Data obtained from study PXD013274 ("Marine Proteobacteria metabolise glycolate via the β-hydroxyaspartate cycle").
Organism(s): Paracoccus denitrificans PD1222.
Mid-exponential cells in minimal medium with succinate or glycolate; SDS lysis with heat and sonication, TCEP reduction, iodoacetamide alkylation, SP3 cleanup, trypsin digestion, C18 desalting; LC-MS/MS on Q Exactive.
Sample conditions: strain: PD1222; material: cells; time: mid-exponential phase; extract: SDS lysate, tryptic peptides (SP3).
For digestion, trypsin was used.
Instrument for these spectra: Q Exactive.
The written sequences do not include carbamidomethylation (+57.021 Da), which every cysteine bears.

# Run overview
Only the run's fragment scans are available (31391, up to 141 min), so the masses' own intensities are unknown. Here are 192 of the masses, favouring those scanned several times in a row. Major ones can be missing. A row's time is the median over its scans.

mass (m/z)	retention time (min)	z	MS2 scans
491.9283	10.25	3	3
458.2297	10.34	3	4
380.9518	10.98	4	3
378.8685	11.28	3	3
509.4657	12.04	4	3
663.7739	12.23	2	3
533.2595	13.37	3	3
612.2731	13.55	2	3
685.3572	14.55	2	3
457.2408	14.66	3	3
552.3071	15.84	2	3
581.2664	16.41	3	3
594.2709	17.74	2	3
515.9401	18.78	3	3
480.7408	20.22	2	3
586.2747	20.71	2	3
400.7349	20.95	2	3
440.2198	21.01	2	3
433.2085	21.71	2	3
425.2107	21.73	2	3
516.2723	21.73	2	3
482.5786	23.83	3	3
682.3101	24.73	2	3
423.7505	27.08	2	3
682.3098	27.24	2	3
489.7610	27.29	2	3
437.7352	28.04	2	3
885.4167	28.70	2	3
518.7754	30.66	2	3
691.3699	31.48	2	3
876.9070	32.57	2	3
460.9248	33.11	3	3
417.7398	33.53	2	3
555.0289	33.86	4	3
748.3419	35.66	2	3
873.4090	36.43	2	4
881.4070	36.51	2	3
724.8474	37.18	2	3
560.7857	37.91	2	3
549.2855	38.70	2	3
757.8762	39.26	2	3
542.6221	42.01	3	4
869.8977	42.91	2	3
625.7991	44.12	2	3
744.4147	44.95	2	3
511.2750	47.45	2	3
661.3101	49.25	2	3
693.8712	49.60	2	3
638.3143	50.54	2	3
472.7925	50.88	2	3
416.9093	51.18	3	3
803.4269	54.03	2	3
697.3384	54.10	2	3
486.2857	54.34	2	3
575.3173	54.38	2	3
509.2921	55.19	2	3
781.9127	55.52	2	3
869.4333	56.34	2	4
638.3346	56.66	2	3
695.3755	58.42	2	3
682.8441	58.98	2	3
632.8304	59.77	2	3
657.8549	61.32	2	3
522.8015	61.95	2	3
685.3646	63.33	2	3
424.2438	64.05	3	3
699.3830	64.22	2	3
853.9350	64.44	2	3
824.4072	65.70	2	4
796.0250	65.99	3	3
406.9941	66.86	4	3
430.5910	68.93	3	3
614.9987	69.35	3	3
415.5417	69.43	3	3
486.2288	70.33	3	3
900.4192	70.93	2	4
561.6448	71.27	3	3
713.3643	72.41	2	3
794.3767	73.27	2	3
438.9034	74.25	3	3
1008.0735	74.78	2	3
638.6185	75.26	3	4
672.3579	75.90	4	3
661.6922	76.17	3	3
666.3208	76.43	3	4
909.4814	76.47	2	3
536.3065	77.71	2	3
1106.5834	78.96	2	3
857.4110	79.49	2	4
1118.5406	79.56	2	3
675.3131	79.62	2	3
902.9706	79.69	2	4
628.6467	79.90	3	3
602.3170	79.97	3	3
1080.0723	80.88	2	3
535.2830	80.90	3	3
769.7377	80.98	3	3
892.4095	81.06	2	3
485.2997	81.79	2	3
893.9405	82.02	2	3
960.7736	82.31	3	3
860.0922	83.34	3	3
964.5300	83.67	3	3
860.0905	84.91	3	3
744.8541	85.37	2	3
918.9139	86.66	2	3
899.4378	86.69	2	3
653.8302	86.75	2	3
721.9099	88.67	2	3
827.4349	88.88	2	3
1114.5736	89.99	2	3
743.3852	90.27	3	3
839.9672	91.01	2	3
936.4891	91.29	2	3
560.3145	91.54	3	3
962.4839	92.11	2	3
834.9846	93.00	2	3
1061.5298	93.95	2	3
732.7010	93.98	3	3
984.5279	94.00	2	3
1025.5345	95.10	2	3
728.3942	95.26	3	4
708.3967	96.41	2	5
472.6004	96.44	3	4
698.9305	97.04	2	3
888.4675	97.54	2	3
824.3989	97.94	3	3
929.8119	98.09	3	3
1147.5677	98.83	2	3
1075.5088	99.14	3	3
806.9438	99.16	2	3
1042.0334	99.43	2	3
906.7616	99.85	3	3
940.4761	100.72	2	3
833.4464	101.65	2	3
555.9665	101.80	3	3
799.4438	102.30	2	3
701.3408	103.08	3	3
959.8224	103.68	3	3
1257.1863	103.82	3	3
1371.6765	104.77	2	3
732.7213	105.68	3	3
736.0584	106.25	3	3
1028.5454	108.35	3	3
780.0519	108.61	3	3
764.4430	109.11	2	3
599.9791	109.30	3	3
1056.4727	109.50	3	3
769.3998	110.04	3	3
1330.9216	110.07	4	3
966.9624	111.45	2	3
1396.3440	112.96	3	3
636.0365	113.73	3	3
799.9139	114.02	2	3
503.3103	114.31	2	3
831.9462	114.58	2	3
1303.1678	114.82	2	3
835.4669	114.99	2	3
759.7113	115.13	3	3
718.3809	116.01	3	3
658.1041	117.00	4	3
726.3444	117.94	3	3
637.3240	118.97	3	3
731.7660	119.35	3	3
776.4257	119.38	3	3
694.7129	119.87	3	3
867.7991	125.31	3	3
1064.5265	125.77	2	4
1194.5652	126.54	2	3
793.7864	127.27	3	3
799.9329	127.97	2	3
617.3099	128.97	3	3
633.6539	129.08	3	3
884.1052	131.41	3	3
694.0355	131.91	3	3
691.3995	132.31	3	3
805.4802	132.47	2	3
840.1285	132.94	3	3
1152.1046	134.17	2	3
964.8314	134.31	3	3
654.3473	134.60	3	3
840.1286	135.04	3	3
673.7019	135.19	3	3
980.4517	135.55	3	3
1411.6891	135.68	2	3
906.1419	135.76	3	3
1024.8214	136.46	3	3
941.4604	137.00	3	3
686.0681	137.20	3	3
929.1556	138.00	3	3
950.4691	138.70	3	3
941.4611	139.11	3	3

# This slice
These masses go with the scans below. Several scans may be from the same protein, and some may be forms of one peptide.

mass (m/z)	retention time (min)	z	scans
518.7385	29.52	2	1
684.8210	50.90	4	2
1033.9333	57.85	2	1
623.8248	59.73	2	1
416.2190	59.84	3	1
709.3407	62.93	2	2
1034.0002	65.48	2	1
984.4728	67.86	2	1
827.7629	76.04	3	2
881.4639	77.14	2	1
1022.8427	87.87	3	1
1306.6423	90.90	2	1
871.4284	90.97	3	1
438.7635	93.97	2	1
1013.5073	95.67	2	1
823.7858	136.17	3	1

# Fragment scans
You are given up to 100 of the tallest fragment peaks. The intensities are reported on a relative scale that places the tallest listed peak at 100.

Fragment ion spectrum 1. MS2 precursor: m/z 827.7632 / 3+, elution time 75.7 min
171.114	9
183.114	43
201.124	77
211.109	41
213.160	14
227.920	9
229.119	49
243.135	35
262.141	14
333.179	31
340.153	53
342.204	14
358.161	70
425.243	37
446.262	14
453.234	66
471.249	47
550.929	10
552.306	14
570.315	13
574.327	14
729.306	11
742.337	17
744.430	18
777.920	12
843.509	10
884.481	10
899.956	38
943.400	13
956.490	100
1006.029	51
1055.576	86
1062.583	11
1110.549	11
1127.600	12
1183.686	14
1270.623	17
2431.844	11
Suggested sequence: EVELVIEDDQQKPDVAVQIADK
ID confidence: 99%
Protein: Amino acid/amide ABC transporter substrate-binding protein, HAAT family (Pden_5095, A1BCB1)
What each peak is:
| m/z | ion |
|---|---|
| 171.114 | internal VA |
| 201.124 | a2 |
| 211.109 | b2-H2O |
| 213.160 | internal LV |
| 229.119 | b2 |
| 243.135 | internal EL |
| 262.141 | y2 |
| 333.179 | y3 |
| 340.153 | b3-H2O |
| 342.204 | internal VEL |
| 358.161 | b3 |
| 446.262 | y4 |
| 453.234 | b4-H2O |
| 471.249 | b4 |
| 552.306 | b5-H2O |
| 570.315 | b5 |
| 574.327 | y5 |
| 744.430 | y7 |
| 777.920 | y14++ |
| 843.509 | y8 |
| 899.956 | y16++ |
| 956.490 | y17++ |
| 1006.029 | y18++ |
| 1055.576 | y10 |
| 1062.583 | y19++ |
| 1183.686 | y11 |

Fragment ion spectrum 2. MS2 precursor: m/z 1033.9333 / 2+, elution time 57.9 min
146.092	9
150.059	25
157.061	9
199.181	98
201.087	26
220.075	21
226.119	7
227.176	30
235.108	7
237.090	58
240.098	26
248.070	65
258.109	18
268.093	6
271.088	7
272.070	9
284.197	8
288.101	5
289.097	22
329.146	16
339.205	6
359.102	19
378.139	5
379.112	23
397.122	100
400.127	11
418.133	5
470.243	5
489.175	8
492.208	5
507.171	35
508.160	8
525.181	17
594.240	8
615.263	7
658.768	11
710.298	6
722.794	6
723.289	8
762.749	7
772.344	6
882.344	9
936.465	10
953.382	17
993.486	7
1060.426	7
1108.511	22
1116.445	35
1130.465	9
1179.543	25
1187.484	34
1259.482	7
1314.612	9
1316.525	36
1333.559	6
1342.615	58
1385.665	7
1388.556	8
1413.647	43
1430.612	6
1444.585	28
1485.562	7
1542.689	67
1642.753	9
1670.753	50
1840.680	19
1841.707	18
Suggested sequence: IIGPAMTDHGDAYAEQCSM
ID confidence: 99%
Protein: Amino acid/amide ABC transporter substrate-binding protein, HAAT family (Pden_5095, A1BCB1)
What each peak is:
| m/z | ion |
|---|---|
| 150.059 | y1 |
| 199.181 | a2 |
| 201.087 | internal AE |
| 220.075 | internal CS-CO |
| 226.119 | internal GPA |
| 227.176 | b2 |
| 235.108 | internal AY |
| 237.090 | y2 |
| 240.098 | internal EQ-H2O |
| 248.070 | internal CS |
| 258.109 | internal EQ |
| 284.197 | b3 |
| 289.097 | internal QC |
| 329.146 | internal AEQ |
| 339.205 | internal IGPA |
| 379.112 | y3-H2O |
| 397.122 | y3 |
| 489.175 | internal AEQC |
| 492.208 | internal YAEQ |
| 507.171 | y4-H2O |
| 508.160 | y4-NH3 |
| 525.181 | y4 |
| 936.465 | b9 |
| 993.486 | b10 |
| 1108.511 | b11 |
| 1179.543 | b12 |
| 1314.612 | a13 |
| 1342.615 | b13 |
| 1413.647 | b14 |
| 1542.689 | b15 |
| 1642.753 | a16 |
| 1670.753 | b16 |
| 1840.680 | y17 |

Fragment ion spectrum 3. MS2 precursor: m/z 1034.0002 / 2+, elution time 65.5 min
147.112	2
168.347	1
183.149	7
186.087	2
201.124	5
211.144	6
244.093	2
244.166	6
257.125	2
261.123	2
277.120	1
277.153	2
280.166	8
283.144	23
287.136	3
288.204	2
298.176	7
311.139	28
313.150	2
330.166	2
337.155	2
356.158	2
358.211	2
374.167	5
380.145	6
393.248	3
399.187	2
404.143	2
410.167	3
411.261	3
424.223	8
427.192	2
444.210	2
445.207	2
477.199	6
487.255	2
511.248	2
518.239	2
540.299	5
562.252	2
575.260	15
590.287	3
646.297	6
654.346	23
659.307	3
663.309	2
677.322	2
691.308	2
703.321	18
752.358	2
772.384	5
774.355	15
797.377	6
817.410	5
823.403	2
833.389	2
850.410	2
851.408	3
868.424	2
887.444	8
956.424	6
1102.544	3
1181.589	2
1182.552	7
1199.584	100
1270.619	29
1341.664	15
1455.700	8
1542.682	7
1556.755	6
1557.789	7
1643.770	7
Suggested sequence: FYLSTNAAPSQLAGAGCNPK
ID confidence: 99%
Protein: Amino acid/amide ABC transporter substrate-binding protein, HAAT family (Pden_5095, A1BCB1)
What each peak is:
| m/z | ion |
|---|---|
| 147.112 | y1 |
| 186.087 | internal NA |
| 201.124 | internal LS |
| 244.166 | y2 |
| 257.125 | internal NAA |
| 277.153 | internal YL |
| 283.144 | a2 |
| 287.136 | internal TNA |
| 311.139 | b2 |
| 313.150 | internal PSQ |
| 358.211 | y3 |
| 374.167 | internal STNA |
| 424.223 | b3 |
| 511.248 | b4 |
| 518.239 | y4 |
| 575.260 | y5 |
| 646.297 | y6 |
| 703.321 | y7 |
| 774.355 | y8 |
| 797.377 | b7 |
| 850.410 | b8-H2O |
| 868.424 | b8 |
| 887.444 | y9 |
| 1102.544 | y11 |
| 1181.589 | y12-H2O |
| 1182.552 | y12-NH3 |
| 1199.584 | y12 |
| 1270.619 | y13 |
| 1341.664 | y14 |
| 1455.700 | y15 |
| 1556.755 | y16 |
| 1643.770 | y17 |

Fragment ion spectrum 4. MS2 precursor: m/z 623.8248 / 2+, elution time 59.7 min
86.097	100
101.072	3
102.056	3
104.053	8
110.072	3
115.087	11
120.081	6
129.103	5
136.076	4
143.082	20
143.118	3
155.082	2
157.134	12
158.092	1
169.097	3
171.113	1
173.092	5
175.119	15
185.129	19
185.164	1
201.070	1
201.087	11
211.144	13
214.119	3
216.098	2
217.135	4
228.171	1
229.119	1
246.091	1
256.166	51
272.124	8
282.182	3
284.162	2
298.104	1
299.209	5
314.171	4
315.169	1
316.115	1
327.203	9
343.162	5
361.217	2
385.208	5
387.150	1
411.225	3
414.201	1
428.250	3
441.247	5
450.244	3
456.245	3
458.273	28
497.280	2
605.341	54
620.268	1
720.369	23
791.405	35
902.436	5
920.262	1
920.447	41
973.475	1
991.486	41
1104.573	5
Suggested sequence: AALAEADFPSVR
ID confidence: 99%
Protein: Amino acid/amide ABC transporter substrate-binding protein, HAAT family (Pden_5095, A1BCB1)
What each peak is:
| m/z | ion |
|---|---|
| 86.097 | immonium L/I |
| 102.056 | immonium E |
| 115.087 | a2 |
| 120.081 | immonium F |
| 143.082 | b2 |
| 157.134 | internal AL-CO |
| 158.092 | y1-NH3 |
| 173.092 | internal AE-CO |
| 175.119 | y1 |
| 185.129 | internal AL |
| 201.087 | internal AE |
| 228.171 | a3 |
| 256.166 | b3 |
| 272.124 | internal AEA |
| 284.162 | internal PSV |
| 298.104 | internal EAD-H2O |
| 299.209 | a4 |
| 314.171 | internal LAE |
| 316.115 | internal EAD |
| 327.203 | b4 |
| 361.217 | y3 |
| 385.208 | internal ALAE |
| 387.150 | internal AEAD |
| 428.250 | a5 |
| 441.247 | y4-NH3 |
| 456.245 | b5 |
| 458.273 | y4 |
| 605.341 | y5 |
| 720.369 | y6 |
| 791.405 | y7 |
| 902.436 | y8-H2O |
| 920.447 | y8 |
| 991.486 | y9 |
| 1104.573 | y10 |

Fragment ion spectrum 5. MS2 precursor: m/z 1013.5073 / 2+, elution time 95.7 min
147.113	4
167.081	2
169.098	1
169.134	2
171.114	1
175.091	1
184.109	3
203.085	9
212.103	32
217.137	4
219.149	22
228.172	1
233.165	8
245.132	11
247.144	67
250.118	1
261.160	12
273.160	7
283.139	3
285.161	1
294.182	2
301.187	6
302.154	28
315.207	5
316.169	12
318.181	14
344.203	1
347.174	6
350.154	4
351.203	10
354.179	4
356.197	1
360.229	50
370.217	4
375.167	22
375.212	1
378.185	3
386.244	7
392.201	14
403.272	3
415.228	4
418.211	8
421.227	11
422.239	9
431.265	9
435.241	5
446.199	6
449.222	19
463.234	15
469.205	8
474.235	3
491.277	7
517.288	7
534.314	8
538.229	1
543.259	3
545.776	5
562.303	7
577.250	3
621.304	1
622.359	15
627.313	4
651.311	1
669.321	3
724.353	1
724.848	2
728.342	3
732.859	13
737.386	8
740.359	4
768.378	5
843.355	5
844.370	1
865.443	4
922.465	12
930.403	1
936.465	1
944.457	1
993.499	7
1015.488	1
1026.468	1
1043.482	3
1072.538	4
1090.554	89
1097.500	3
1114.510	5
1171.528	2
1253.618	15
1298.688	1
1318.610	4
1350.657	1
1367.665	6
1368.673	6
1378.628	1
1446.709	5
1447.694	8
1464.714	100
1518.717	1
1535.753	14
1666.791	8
Suggested sequence: VFIMAPNYPAGQDSLAGFK
ID confidence: 99%
Protein: Amino acid/amide ABC transporter substrate-binding protein, HAAT family (Pden_5095, A1BCB1)
What each peak is:
| m/z | ion |
|---|---|
| 147.113 | y1 |
| 169.098 | internal AP |
| 175.091 | internal MA-CO |
| 184.109 | internal PN-CO |
| 203.085 | internal MA |
| 212.103 | internal PN |
| 217.137 | internal IM-CO |
| 219.149 | a2 |
| 233.165 | internal FI-CO |
| 245.132 | internal IM |
| 247.144 | b2 |
| 261.160 | internal FI |
| 283.139 | internal APN |
| 294.182 | y2 |
| 316.169 | internal IMA |
| 351.203 | y3 |
| 354.179 | internal PAGQ |
| 360.229 | b3 |
| 375.167 | internal PNY |
| 392.201 | internal FIM |
| 422.239 | y4 |
| 463.234 | internal FIMA |
| 469.205 | internal PAGQD |
| 534.314 | a5 |
| 543.259 | internal PNYPA |
| 545.776 | y11++ |
| 562.303 | b5 |
| 622.359 | y6 |
| 627.313 | y12++ |
| 724.353 | y14-NH3++ |
| 732.859 | y14++ |
| 737.386 | y7 |
| 768.378 | y15++ |
| 865.443 | y8 |
| 922.465 | y9 |
| 936.465 | b8 |
| 993.499 | y10 |
| 1072.538 | y11-H2O |
| 1090.554 | y11 |
| 1253.618 | y12 |
| 1367.665 | y13 |
| 1368.673 | y13 13C |
| 1446.709 | y14-H2O |
| 1447.694 | y14-NH3 |
| 1464.714 | y14 |
| 1518.717 | y15-NH3 |
| 1535.753 | y15 |
| 1666.791 | y16 |

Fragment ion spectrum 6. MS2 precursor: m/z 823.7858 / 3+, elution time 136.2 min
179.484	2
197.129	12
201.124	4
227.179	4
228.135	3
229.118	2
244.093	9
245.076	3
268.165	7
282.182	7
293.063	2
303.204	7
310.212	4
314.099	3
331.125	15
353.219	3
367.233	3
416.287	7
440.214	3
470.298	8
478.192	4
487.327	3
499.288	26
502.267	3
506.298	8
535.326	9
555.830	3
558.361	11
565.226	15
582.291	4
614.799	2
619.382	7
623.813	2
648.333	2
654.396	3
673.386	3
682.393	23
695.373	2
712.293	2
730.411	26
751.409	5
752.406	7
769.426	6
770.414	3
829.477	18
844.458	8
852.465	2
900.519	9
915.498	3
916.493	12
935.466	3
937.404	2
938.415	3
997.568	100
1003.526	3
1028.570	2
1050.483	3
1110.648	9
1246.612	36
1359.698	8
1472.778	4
Suggested sequence: PVIGPAFSFSQDILPAVGDAALGVK
ID confidence: 99%
Protein: Amino acid/amide ABC transporter substrate-binding protein, HAAT family (Pden_5095, A1BCB1)
What each peak is:
| m/z | ion |
|---|---|
| 197.129 | b2 |
| 201.124 | internal DI-CO |
| 228.135 | internal AVG |
| 229.118 | internal DI |
| 244.093 | internal QD |
| 268.165 | internal IGP |
| 282.182 | internal LPA |
| 303.204 | y3 |
| 310.212 | b3 |
| 331.125 | internal SQD |
| 367.233 | b4 |
| 416.287 | y4 |
| 440.214 | internal PAVGD |
| 470.298 | y5-NH3 |
| 478.192 | internal FSQD |
| 487.327 | y5 |
| 499.288 | y11++ |
| 535.326 | b6 |
| 555.830 | y12++ |
| 558.361 | y6 |
| 654.396 | a7 |
| 673.386 | y7 |
| 682.393 | b7 |
| 730.411 | y8 |
| 751.409 | b8-H2O |
| 769.426 | b8 |
| 829.477 | y9 |
| 900.519 | y10 |
| 916.493 | b9 |
| 997.568 | y11 |
| 1003.526 | b10 |
| 1110.648 | y12 |
| 1246.612 | b12 |
| 1359.698 | b13 |
| 1472.778 | b14 |

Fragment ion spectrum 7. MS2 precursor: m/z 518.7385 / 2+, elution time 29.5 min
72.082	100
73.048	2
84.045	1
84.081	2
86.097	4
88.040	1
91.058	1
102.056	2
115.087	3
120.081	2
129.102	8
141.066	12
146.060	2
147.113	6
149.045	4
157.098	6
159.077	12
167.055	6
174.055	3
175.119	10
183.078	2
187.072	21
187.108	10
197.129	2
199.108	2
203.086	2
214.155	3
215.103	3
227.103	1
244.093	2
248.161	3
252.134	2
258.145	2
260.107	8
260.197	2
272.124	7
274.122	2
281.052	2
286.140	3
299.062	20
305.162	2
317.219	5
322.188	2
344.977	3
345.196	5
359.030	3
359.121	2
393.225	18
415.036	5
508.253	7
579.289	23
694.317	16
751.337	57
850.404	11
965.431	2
Suggested sequence: ADVGDADAFR
ID confidence: 99%
Protein: Amino acid/amide ABC transporter substrate-binding protein, HAAT family (Pden_5095, A1BCB1)
What each peak is:
| m/z | ion |
|---|---|
| 72.082 | immonium V |
| 88.040 | immonium D |
| 120.081 | immonium F |
| 129.102 | internal VG-CO |
| 157.098 | internal VG |
| 159.077 | a2 |
| 175.119 | y1 |
| 187.072 | b2 |
| 187.108 | internal DV-CO |
| 215.103 | internal DV |
| 244.093 | internal GDA |
| 258.145 | a3 |
| 272.124 | internal DVG |
| 286.140 | b3 |
| 305.162 | y2-NH3 |
| 322.188 | y2 |
| 359.121 | internal GDAD |
| 393.225 | y3 |
| 508.253 | y4 |
| 579.289 | y5 |
| 694.317 | y6 |
| 751.337 | y7 |
| 850.404 | y8 |
| 965.431 | y9 |

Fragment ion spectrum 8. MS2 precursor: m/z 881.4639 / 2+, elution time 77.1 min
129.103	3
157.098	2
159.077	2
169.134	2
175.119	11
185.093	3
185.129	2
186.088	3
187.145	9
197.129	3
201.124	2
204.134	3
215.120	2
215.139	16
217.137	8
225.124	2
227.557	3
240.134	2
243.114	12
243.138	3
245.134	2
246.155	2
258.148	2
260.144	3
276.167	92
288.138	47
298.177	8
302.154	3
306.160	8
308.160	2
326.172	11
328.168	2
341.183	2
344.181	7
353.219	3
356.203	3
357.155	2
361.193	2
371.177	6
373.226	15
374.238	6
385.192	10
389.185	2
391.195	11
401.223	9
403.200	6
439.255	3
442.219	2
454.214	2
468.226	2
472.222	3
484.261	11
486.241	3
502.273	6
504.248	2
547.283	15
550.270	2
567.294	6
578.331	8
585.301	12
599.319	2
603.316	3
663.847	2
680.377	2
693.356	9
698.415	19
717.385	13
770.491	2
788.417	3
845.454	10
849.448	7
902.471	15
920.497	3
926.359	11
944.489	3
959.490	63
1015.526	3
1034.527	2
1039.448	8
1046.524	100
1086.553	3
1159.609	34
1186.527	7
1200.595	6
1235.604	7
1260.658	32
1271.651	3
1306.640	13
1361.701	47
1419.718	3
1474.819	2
Suggested sequence: VGMITTLSGGGAGLGVDTR
ID confidence: 99%
Protein: Amino acid/amide ABC transporter substrate-binding protein, HAAT family (Pden_5095, A1BCB1)
What each peak is:
| m/z | ion |
|---|---|
| 129.103 | a2 |
| 157.098 | b2 |
| 175.119 | y1 |
| 186.088 | internal GGA |
| 187.145 | internal IT-CO |
| 197.129 | internal IT-H2O |
| 201.124 | internal LS |
| 215.139 | internal IT |
| 217.137 | internal MI-CO |
| 240.134 | internal LSG-H2O |
| 245.134 | internal MI |
| 258.148 | internal LSG |
| 260.144 | a3 |
| 276.167 | y2 |
| 288.138 | b3 |
| 302.154 | internal GMI |
| 373.226 | a4 |
| 391.195 | y3 |
| 401.223 | b4 |
| 403.200 | internal GMIT |
| 484.261 | b5-H2O |
| 502.273 | b5 |
| 547.283 | y5 |
| 585.301 | b6-H2O |
| 603.316 | b6 |
| 717.385 | y7 |
| 845.454 | y9 |
| 902.471 | y10 |
| 959.490 | y11 |
| 1046.524 | y12 |
| 1159.609 | y13 |
| 1260.658 | y14 |
| 1361.701 | y15 |

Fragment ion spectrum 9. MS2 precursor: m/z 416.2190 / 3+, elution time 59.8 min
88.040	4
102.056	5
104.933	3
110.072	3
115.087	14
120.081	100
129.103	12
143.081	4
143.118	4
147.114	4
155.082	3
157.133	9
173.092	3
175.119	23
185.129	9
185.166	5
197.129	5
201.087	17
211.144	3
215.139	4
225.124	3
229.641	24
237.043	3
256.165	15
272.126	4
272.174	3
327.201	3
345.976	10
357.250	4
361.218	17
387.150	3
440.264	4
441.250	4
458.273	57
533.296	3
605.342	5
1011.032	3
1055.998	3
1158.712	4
The same neutral mass as scan 4, in a different charge state and at about the same time. Recurring here: that scan's b2, b3, b4, y1, y3, y4 and y5.
Suggested sequence: AALAEADFPSVR
ID confidence: 99%
Protein: Amino acid/amide ABC transporter substrate-binding protein, HAAT family (Pden_5095, A1BCB1)
What each peak is:
| m/z | ion |
|---|---|
| 88.040 | immonium D |
| 102.056 | immonium E |
| 115.087 | a2 |
| 120.081 | immonium F |
| 143.081 | b2 |
| 157.133 | internal AL-CO |
| 173.092 | internal AE-CO |
| 175.119 | y1 |
| 185.129 | internal AL |
| 201.087 | internal AE |
| 229.641 | y4++ |
| 256.165 | b3 |
| 272.126 | internal AEA |
| 327.201 | b4 |
| 361.218 | y3 |
| 387.150 | internal AEAD |
| 440.264 | y4-H2O |
| 441.250 | y4-NH3 |
| 458.273 | y4 |
| 605.342 | y5 |

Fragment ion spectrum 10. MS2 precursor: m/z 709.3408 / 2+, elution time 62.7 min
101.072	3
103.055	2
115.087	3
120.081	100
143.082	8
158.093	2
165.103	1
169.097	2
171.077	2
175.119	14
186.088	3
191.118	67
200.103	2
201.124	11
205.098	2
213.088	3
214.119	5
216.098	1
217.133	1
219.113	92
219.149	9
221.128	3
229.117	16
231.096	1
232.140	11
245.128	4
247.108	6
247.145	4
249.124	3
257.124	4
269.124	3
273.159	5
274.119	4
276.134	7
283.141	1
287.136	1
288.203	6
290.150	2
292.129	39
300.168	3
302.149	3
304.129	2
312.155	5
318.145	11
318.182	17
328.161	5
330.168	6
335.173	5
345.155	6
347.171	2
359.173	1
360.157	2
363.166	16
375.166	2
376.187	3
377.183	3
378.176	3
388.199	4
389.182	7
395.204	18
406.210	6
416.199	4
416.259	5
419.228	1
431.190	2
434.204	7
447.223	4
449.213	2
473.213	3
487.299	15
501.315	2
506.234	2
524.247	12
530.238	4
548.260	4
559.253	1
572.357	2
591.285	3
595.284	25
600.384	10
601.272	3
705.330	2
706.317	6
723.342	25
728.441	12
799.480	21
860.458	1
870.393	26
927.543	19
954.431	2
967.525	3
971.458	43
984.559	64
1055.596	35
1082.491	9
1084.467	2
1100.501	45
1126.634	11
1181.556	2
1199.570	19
Suggested sequence: AFVETFQAEYGR
ID confidence: 99%
Protein: Amino acid/amide ABC transporter substrate-binding protein, HAAT family (Pden_5095, A1BCB1)
What each peak is:
| m/z | ion |
|---|---|
| 101.072 | immonium Q |
| 120.081 | immonium F |
| 158.093 | y1-NH3 |
| 175.119 | y1 |
| 191.118 | a2 |
| 200.103 | internal QA |
| 201.124 | internal VE-CO |
| 213.088 | internal ET-H2O |
| 219.113 | b2 |
| 219.149 | internal FV-CO |
| 221.128 | internal TF-CO |
| 229.117 | internal VE |
| 231.096 | internal ET |
| 232.140 | y2 |
| 247.145 | internal FV |
| 249.124 | internal TF |
| 276.134 | internal FQ |
| 300.168 | b3-H2O |
| 312.155 | internal VET-H2O |
| 318.182 | b3 |
| 330.168 | internal VET |
| 347.171 | internal FQA |
| 359.173 | internal TFQ-H2O |
| 376.187 | internal FVE |
| 377.183 | internal TFQ |
| 378.176 | y3-NH3 |
| 395.204 | y3 |
| 419.228 | a4 |
| 447.223 | b4 |
| 506.234 | y4-H2O |
| 524.247 | y4 |
| 591.285 | y10-H2O++ |
| 595.284 | y5 |
| 705.330 | y6-H2O |
| 706.317 | y6-NH3 |
| 723.342 | y6 |
| 954.431 | y8-NH3 |
| 971.458 | y8 |
| 1082.491 | y9-H2O |
| 1100.501 | y9 |
| 1181.556 | y10-H2O |
| 1199.570 | y10 |
Probably co-isolated: SGFAAGGAAQIAQLR [z=2] - y2 288.203, b3 292.129, b4 363.166, y3 416.259, b5 434.204, y4 487.299, y5 600.384, y6 728.441, y7 799.480, y9 927.543, y10 984.559, y11 1055.596, y12 1126.634

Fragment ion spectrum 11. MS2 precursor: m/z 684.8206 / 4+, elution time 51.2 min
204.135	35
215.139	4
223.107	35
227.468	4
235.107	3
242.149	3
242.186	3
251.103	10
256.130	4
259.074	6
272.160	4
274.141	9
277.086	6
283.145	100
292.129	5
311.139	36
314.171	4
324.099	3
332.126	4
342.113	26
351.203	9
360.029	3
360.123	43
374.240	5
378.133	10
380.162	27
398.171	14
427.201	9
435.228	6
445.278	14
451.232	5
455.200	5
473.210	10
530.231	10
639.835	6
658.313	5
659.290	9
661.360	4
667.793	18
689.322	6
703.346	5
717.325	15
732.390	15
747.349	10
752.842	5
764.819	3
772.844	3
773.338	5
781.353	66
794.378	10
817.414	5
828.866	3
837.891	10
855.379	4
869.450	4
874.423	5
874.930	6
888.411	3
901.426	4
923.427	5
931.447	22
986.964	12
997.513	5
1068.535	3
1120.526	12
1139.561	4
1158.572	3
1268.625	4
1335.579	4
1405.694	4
Suggested sequence: YFSVSYQNDNLHEAAGAHATDAGIGK
ID confidence: 99%
Protein: Amino acid/amide ABC transporter substrate-binding protein, HAAT family (Pden_5095, A1BCB1)
What each peak is:
| m/z | ion |
|---|---|
| 204.135 | y2 |
| 223.107 | internal SY-CO |
| 235.107 | internal FS |
| 242.149 | internal AGI |
| 251.103 | internal SY |
| 256.130 | internal SVS-H2O |
| 274.141 | internal SVS |
| 283.145 | a2 |
| 292.129 | internal YQ |
| 311.139 | b2 |
| 314.171 | y10+++ |
| 374.240 | y4 |
| 380.162 | b3-H2O |
| 398.171 | b3 |
| 435.228 | y9++ |
| 445.278 | y5 |
| 451.232 | internal LHEA |
| 661.360 | y7 |
| 703.346 | y15++ |
| 732.390 | y8 |
| 869.450 | y9 |
| 874.423 | y18++ |
| 874.930 | y18++ 13C |
| 931.447 | y19++ |
| 986.964 | y20-NH3++ |
| 997.513 | y11 |
| 1120.526 | y22++ |
| 1268.625 | y14 |
| 1405.694 | y15 |

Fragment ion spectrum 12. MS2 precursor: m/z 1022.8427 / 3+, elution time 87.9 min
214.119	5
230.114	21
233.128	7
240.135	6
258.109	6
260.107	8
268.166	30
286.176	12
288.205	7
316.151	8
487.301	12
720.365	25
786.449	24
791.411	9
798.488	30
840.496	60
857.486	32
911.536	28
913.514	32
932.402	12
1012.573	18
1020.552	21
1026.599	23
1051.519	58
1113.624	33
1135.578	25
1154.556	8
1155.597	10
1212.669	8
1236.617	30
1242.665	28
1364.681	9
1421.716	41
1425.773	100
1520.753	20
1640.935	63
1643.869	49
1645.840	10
Suggested sequence: YYKGEVVSEVYTQVGQTDYAGEIAQIR
ID confidence: 90%
Protein: Amino acid/amide ABC transporter substrate-binding protein, HAAT family (Pden_5095, A1BCB1)
What each peak is:
| m/z | ion |
|---|---|
| 258.109 | internal AGE |
| 268.166 | internal VVS-H2O |
| 286.176 | internal VVS |
| 288.205 | y2 |
| 316.151 | internal VSE |
| 487.301 | y4 |
| 786.449 | y7 |
| 857.486 | y8 |
| 1020.552 | y9 |
| 1135.578 | y10 |
| 1236.617 | y11 |
| 1364.681 | y12 |
| 1421.716 | y13 |
| 1520.753 | y14 |
| 1645.840 | b14 |

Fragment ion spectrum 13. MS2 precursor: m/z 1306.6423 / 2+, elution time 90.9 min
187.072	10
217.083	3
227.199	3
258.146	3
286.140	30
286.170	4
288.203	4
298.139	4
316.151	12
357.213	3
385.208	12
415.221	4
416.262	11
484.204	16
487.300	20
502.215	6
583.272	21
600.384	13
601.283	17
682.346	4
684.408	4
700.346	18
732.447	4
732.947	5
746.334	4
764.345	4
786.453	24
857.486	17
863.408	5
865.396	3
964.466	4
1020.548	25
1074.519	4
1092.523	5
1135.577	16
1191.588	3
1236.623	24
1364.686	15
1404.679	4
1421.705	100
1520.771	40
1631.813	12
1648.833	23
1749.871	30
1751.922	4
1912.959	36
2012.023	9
Against scan 12, the neutral mass is about 454.24 Da lighter. Shared peaks include scan 12's y7, y8, y9, y10, y11, y12, y13 and y14. Moved by the same mass: scan 12's b14 to 1191.588 (b11 here).
Suggested sequence: GEVVSEVYTQVGQTDYAGEIAQIR
ID confidence: 99%
Protein: Amino acid/amide ABC transporter substrate-binding protein, HAAT family (Pden_5095, A1BCB1)
What each peak is:
| m/z | ion |
|---|---|
| 187.072 | b2 |
| 217.083 | internal SE |
| 258.146 | a3 |
| 286.140 | b3 |
| 288.203 | y2 |
| 298.139 | internal VSE-H2O |
| 316.151 | internal VSE |
| 357.213 | a4 |
| 385.208 | b4 |
| 415.221 | internal EVVS |
| 416.262 | y3 |
| 487.300 | y4 |
| 583.272 | b6-H2O |
| 600.384 | y5 |
| 601.283 | b6 |
| 682.346 | b7-H2O |
| 700.346 | b7 |
| 786.453 | y7 |
| 857.486 | y8 |
| 863.408 | b8 |
| 964.466 | b9 |
| 1020.548 | y9 |
| 1074.519 | b10-H2O |
| 1092.523 | b10 |
| 1135.577 | y10 |
| 1191.588 | b11 |
| 1236.623 | y11 |
| 1364.686 | y12 |
| 1404.679 | y13-NH3 |
| 1421.705 | y13 |
| 1520.771 | y14 |
| 1631.813 | y15-NH3 |
| 1648.833 | y15 |
| 1749.871 | y16 |
| 1912.959 | y17 |
| 2012.023 | y18 |

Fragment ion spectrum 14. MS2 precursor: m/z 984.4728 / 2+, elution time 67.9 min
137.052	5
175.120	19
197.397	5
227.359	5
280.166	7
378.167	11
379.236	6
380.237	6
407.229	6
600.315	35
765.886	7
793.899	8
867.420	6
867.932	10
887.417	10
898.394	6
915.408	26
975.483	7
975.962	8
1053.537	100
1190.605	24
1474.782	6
Suggested sequence: FSFGPNQHPIQDYYVR
ID confidence: 90%
Protein: Amino acid/amide ABC transporter substrate-binding protein, HAAT family (Pden_5095, A1BCB1)
What each peak is:
| m/z | ion |
|---|---|
| 175.120 | y1 |
| 600.315 | y4 |
| 793.899 | y13++ |
| 867.420 | y14++ |
| 887.417 | a8 |
| 898.394 | b8-NH3 |
| 915.408 | b8 |
| 975.483 | p-H2O++ |
| 975.962 | p-NH3++ |
| 1053.537 | y8 |
| 1190.605 | y9 |

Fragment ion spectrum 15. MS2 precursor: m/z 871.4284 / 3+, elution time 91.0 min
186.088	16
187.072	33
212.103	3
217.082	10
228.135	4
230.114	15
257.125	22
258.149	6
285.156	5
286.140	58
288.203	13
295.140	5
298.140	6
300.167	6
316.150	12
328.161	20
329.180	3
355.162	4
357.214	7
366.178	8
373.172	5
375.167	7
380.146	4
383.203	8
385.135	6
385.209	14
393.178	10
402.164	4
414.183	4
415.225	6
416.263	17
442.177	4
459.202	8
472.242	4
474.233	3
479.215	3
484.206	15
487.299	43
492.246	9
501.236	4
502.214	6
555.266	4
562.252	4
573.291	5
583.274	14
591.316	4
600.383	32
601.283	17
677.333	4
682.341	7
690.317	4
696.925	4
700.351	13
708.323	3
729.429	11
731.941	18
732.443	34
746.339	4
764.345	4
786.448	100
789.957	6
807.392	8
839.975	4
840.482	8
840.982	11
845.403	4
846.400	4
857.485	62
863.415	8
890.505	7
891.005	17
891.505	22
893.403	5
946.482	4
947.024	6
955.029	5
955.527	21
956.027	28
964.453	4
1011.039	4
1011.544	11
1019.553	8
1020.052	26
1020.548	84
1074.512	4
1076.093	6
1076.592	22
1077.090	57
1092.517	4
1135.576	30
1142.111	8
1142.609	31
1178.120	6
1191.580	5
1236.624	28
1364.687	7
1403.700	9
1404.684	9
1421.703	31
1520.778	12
Same neutral mass as scan 13, in a different charge state and at about the same time. The peaks in common include scan 13's y7, y8, y9, y10, y11, y12, y13 and y14.
Suggested sequence: GEVVSEVYTQVGQTDYAGEIAQIR
ID confidence: 90%
Protein: Amino acid/amide ABC transporter substrate-binding protein, HAAT family (Pden_5095, A1BCB1)
What each peak is:
| m/z | ion |
|---|---|
| 186.088 | internal GQ |
| 187.072 | b2 |
| 212.103 | internal TQ-H2O |
| 217.082 | internal SE |
| 228.135 | internal QV |
| 230.114 | internal TQ |
| 285.156 | internal QVG |
| 286.140 | b3 |
| 288.203 | y2 |
| 298.140 | internal VSE-H2O |
| 316.150 | internal VSE |
| 329.180 | internal TQV |
| 357.214 | a4 |
| 375.167 | internal YTQ-H2O |
| 380.146 | internal TDY |
| 385.209 | b4 |
| 393.178 | internal YTQ |
| 402.164 | internal GQTD |
| 416.263 | y3 |
| 472.242 | b5 |
| 479.215 | internal SEVY |
| 487.299 | y4 |
| 492.246 | internal VYTQ |
| 573.291 | a6 |
| 583.274 | b6-H2O |
| 600.383 | y5 |
| 601.283 | b6 |
| 682.341 | b7-H2O |
| 700.351 | b7 |
| 729.429 | y6 |
| 786.448 | y7 |
| 845.403 | b8-H2O |
| 846.400 | b8-H2O 13C |
| 857.485 | y8 |
| 863.415 | b8 |
| 1020.548 | y9 |
| 1074.512 | b10-H2O |
| 1092.517 | b10 |
| 1135.576 | y10 |
| 1191.580 | b11 |
| 1236.624 | y11 |
| 1364.687 | y12 |
| 1403.700 | y13-H2O |
| 1404.684 | y13-NH3 |
| 1421.703 | y13 |
| 1520.778 | y14 |

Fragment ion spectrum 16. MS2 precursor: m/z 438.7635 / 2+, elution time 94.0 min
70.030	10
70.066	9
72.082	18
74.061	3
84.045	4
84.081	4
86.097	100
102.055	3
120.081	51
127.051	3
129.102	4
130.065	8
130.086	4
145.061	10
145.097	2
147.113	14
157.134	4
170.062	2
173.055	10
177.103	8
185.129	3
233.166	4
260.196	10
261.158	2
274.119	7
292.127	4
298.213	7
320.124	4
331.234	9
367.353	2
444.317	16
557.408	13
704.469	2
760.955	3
Suggested sequence: DGFLLALK
ID confidence: 99%
Protein: Amino acid/amide ABC transporter substrate-binding protein, HAAT family (Pden_5095, A1BCB1)
What each peak is:
| m/z | ion |
|---|---|
| 84.081 | immonium K-NH3 |
| 86.097 | immonium L/I |
| 120.081 | immonium F |
| 129.102 | y1-H2O |
| 130.086 | y1-NH3 |
| 145.061 | a2 |
| 147.113 | y1 |
| 157.134 | internal LA-CO |
| 173.055 | b2 |
| 185.129 | internal LA |
| 233.166 | internal FL-CO |
| 260.196 | y2 |
| 261.158 | internal FL |
| 292.127 | a3 |
| 298.213 | internal LLA |
| 320.124 | b3 |
| 331.234 | y3 |
| 444.317 | y4 |
| 704.469 | y6 |

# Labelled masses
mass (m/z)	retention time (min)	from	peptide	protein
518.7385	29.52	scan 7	ADVGDADAFR	Amino acid/amide ABC transporter substrate-binding protein, HAAT family (A1BCB1)
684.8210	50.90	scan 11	YFSVSYQNDNLHEAAGAHATDAGIGK	Amino acid/amide ABC transporter substrate-binding protein, HAAT family (A1BCB1)
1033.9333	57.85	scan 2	IIGPAMTDHGDAYAEQCSM	Amino acid/amide ABC transporter substrate-binding protein, HAAT family (A1BCB1)
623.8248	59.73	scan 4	AALAEADFPSVR	Amino acid/amide ABC transporter substrate-binding protein, HAAT family (A1BCB1)
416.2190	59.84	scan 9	AALAEADFPSVR	Amino acid/amide ABC transporter substrate-binding protein, HAAT family (A1BCB1)
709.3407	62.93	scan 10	AFVETFQAEYGR	Amino acid/amide ABC transporter substrate-binding protein, HAAT family (A1BCB1)
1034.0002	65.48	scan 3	FYLSTNAAPSQLAGAGCNPK	Amino acid/amide ABC transporter substrate-binding protein, HAAT family (A1BCB1)
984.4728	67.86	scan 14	FSFGPNQHPIQDYYVR	Amino acid/amide ABC transporter substrate-binding protein, HAAT family (A1BCB1)
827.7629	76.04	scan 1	EVELVIEDDQQKPDVAVQIADK	Amino acid/amide ABC transporter substrate-binding protein, HAAT family (A1BCB1)
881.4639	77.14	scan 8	VGMITTLSGGGAGLGVDTR	Amino acid/amide ABC transporter substrate-binding protein, HAAT family (A1BCB1)
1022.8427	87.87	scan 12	YYKGEVVSEVYTQVGQTDYAGEIAQIR	Amino acid/amide ABC transporter substrate-binding protein, HAAT family (A1BCB1)
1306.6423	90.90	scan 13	GEVVSEVYTQVGQTDYAGEIAQIR	Amino acid/amide ABC transporter substrate-binding protein, HAAT family (A1BCB1)
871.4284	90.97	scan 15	GEVVSEVYTQVGQTDYAGEIAQIR	Amino acid/amide ABC transporter substrate-binding protein, HAAT family (A1BCB1)
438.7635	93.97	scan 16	DGFLLALK	Amino acid/amide ABC transporter substrate-binding protein, HAAT family (A1BCB1)
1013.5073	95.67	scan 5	VFIMAPNYPAGQDSLAGFK	Amino acid/amide ABC transporter substrate-binding protein, HAAT family (A1BCB1)
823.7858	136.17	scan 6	PVIGPAFSFSQDILPAVGDAALGVK	Amino acid/amide ABC transporter substrate-binding protein, HAAT family (A1BCB1)

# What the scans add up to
- Scans 1, 2, 3, 4, 5, 6, 7, 8, 9, 10, 11, 12, 13, 14, 15 and 16: 14 peptides of Amino acid/amide ABC transporter substrate-binding protein, HAAT family (Pden_5095, A1BCB1). These scans cover residues 27-53, 61-82, 114-178, 180-206, 237-261, 277-288, 311-332, 335-350 and 363-381 of its 381 residues.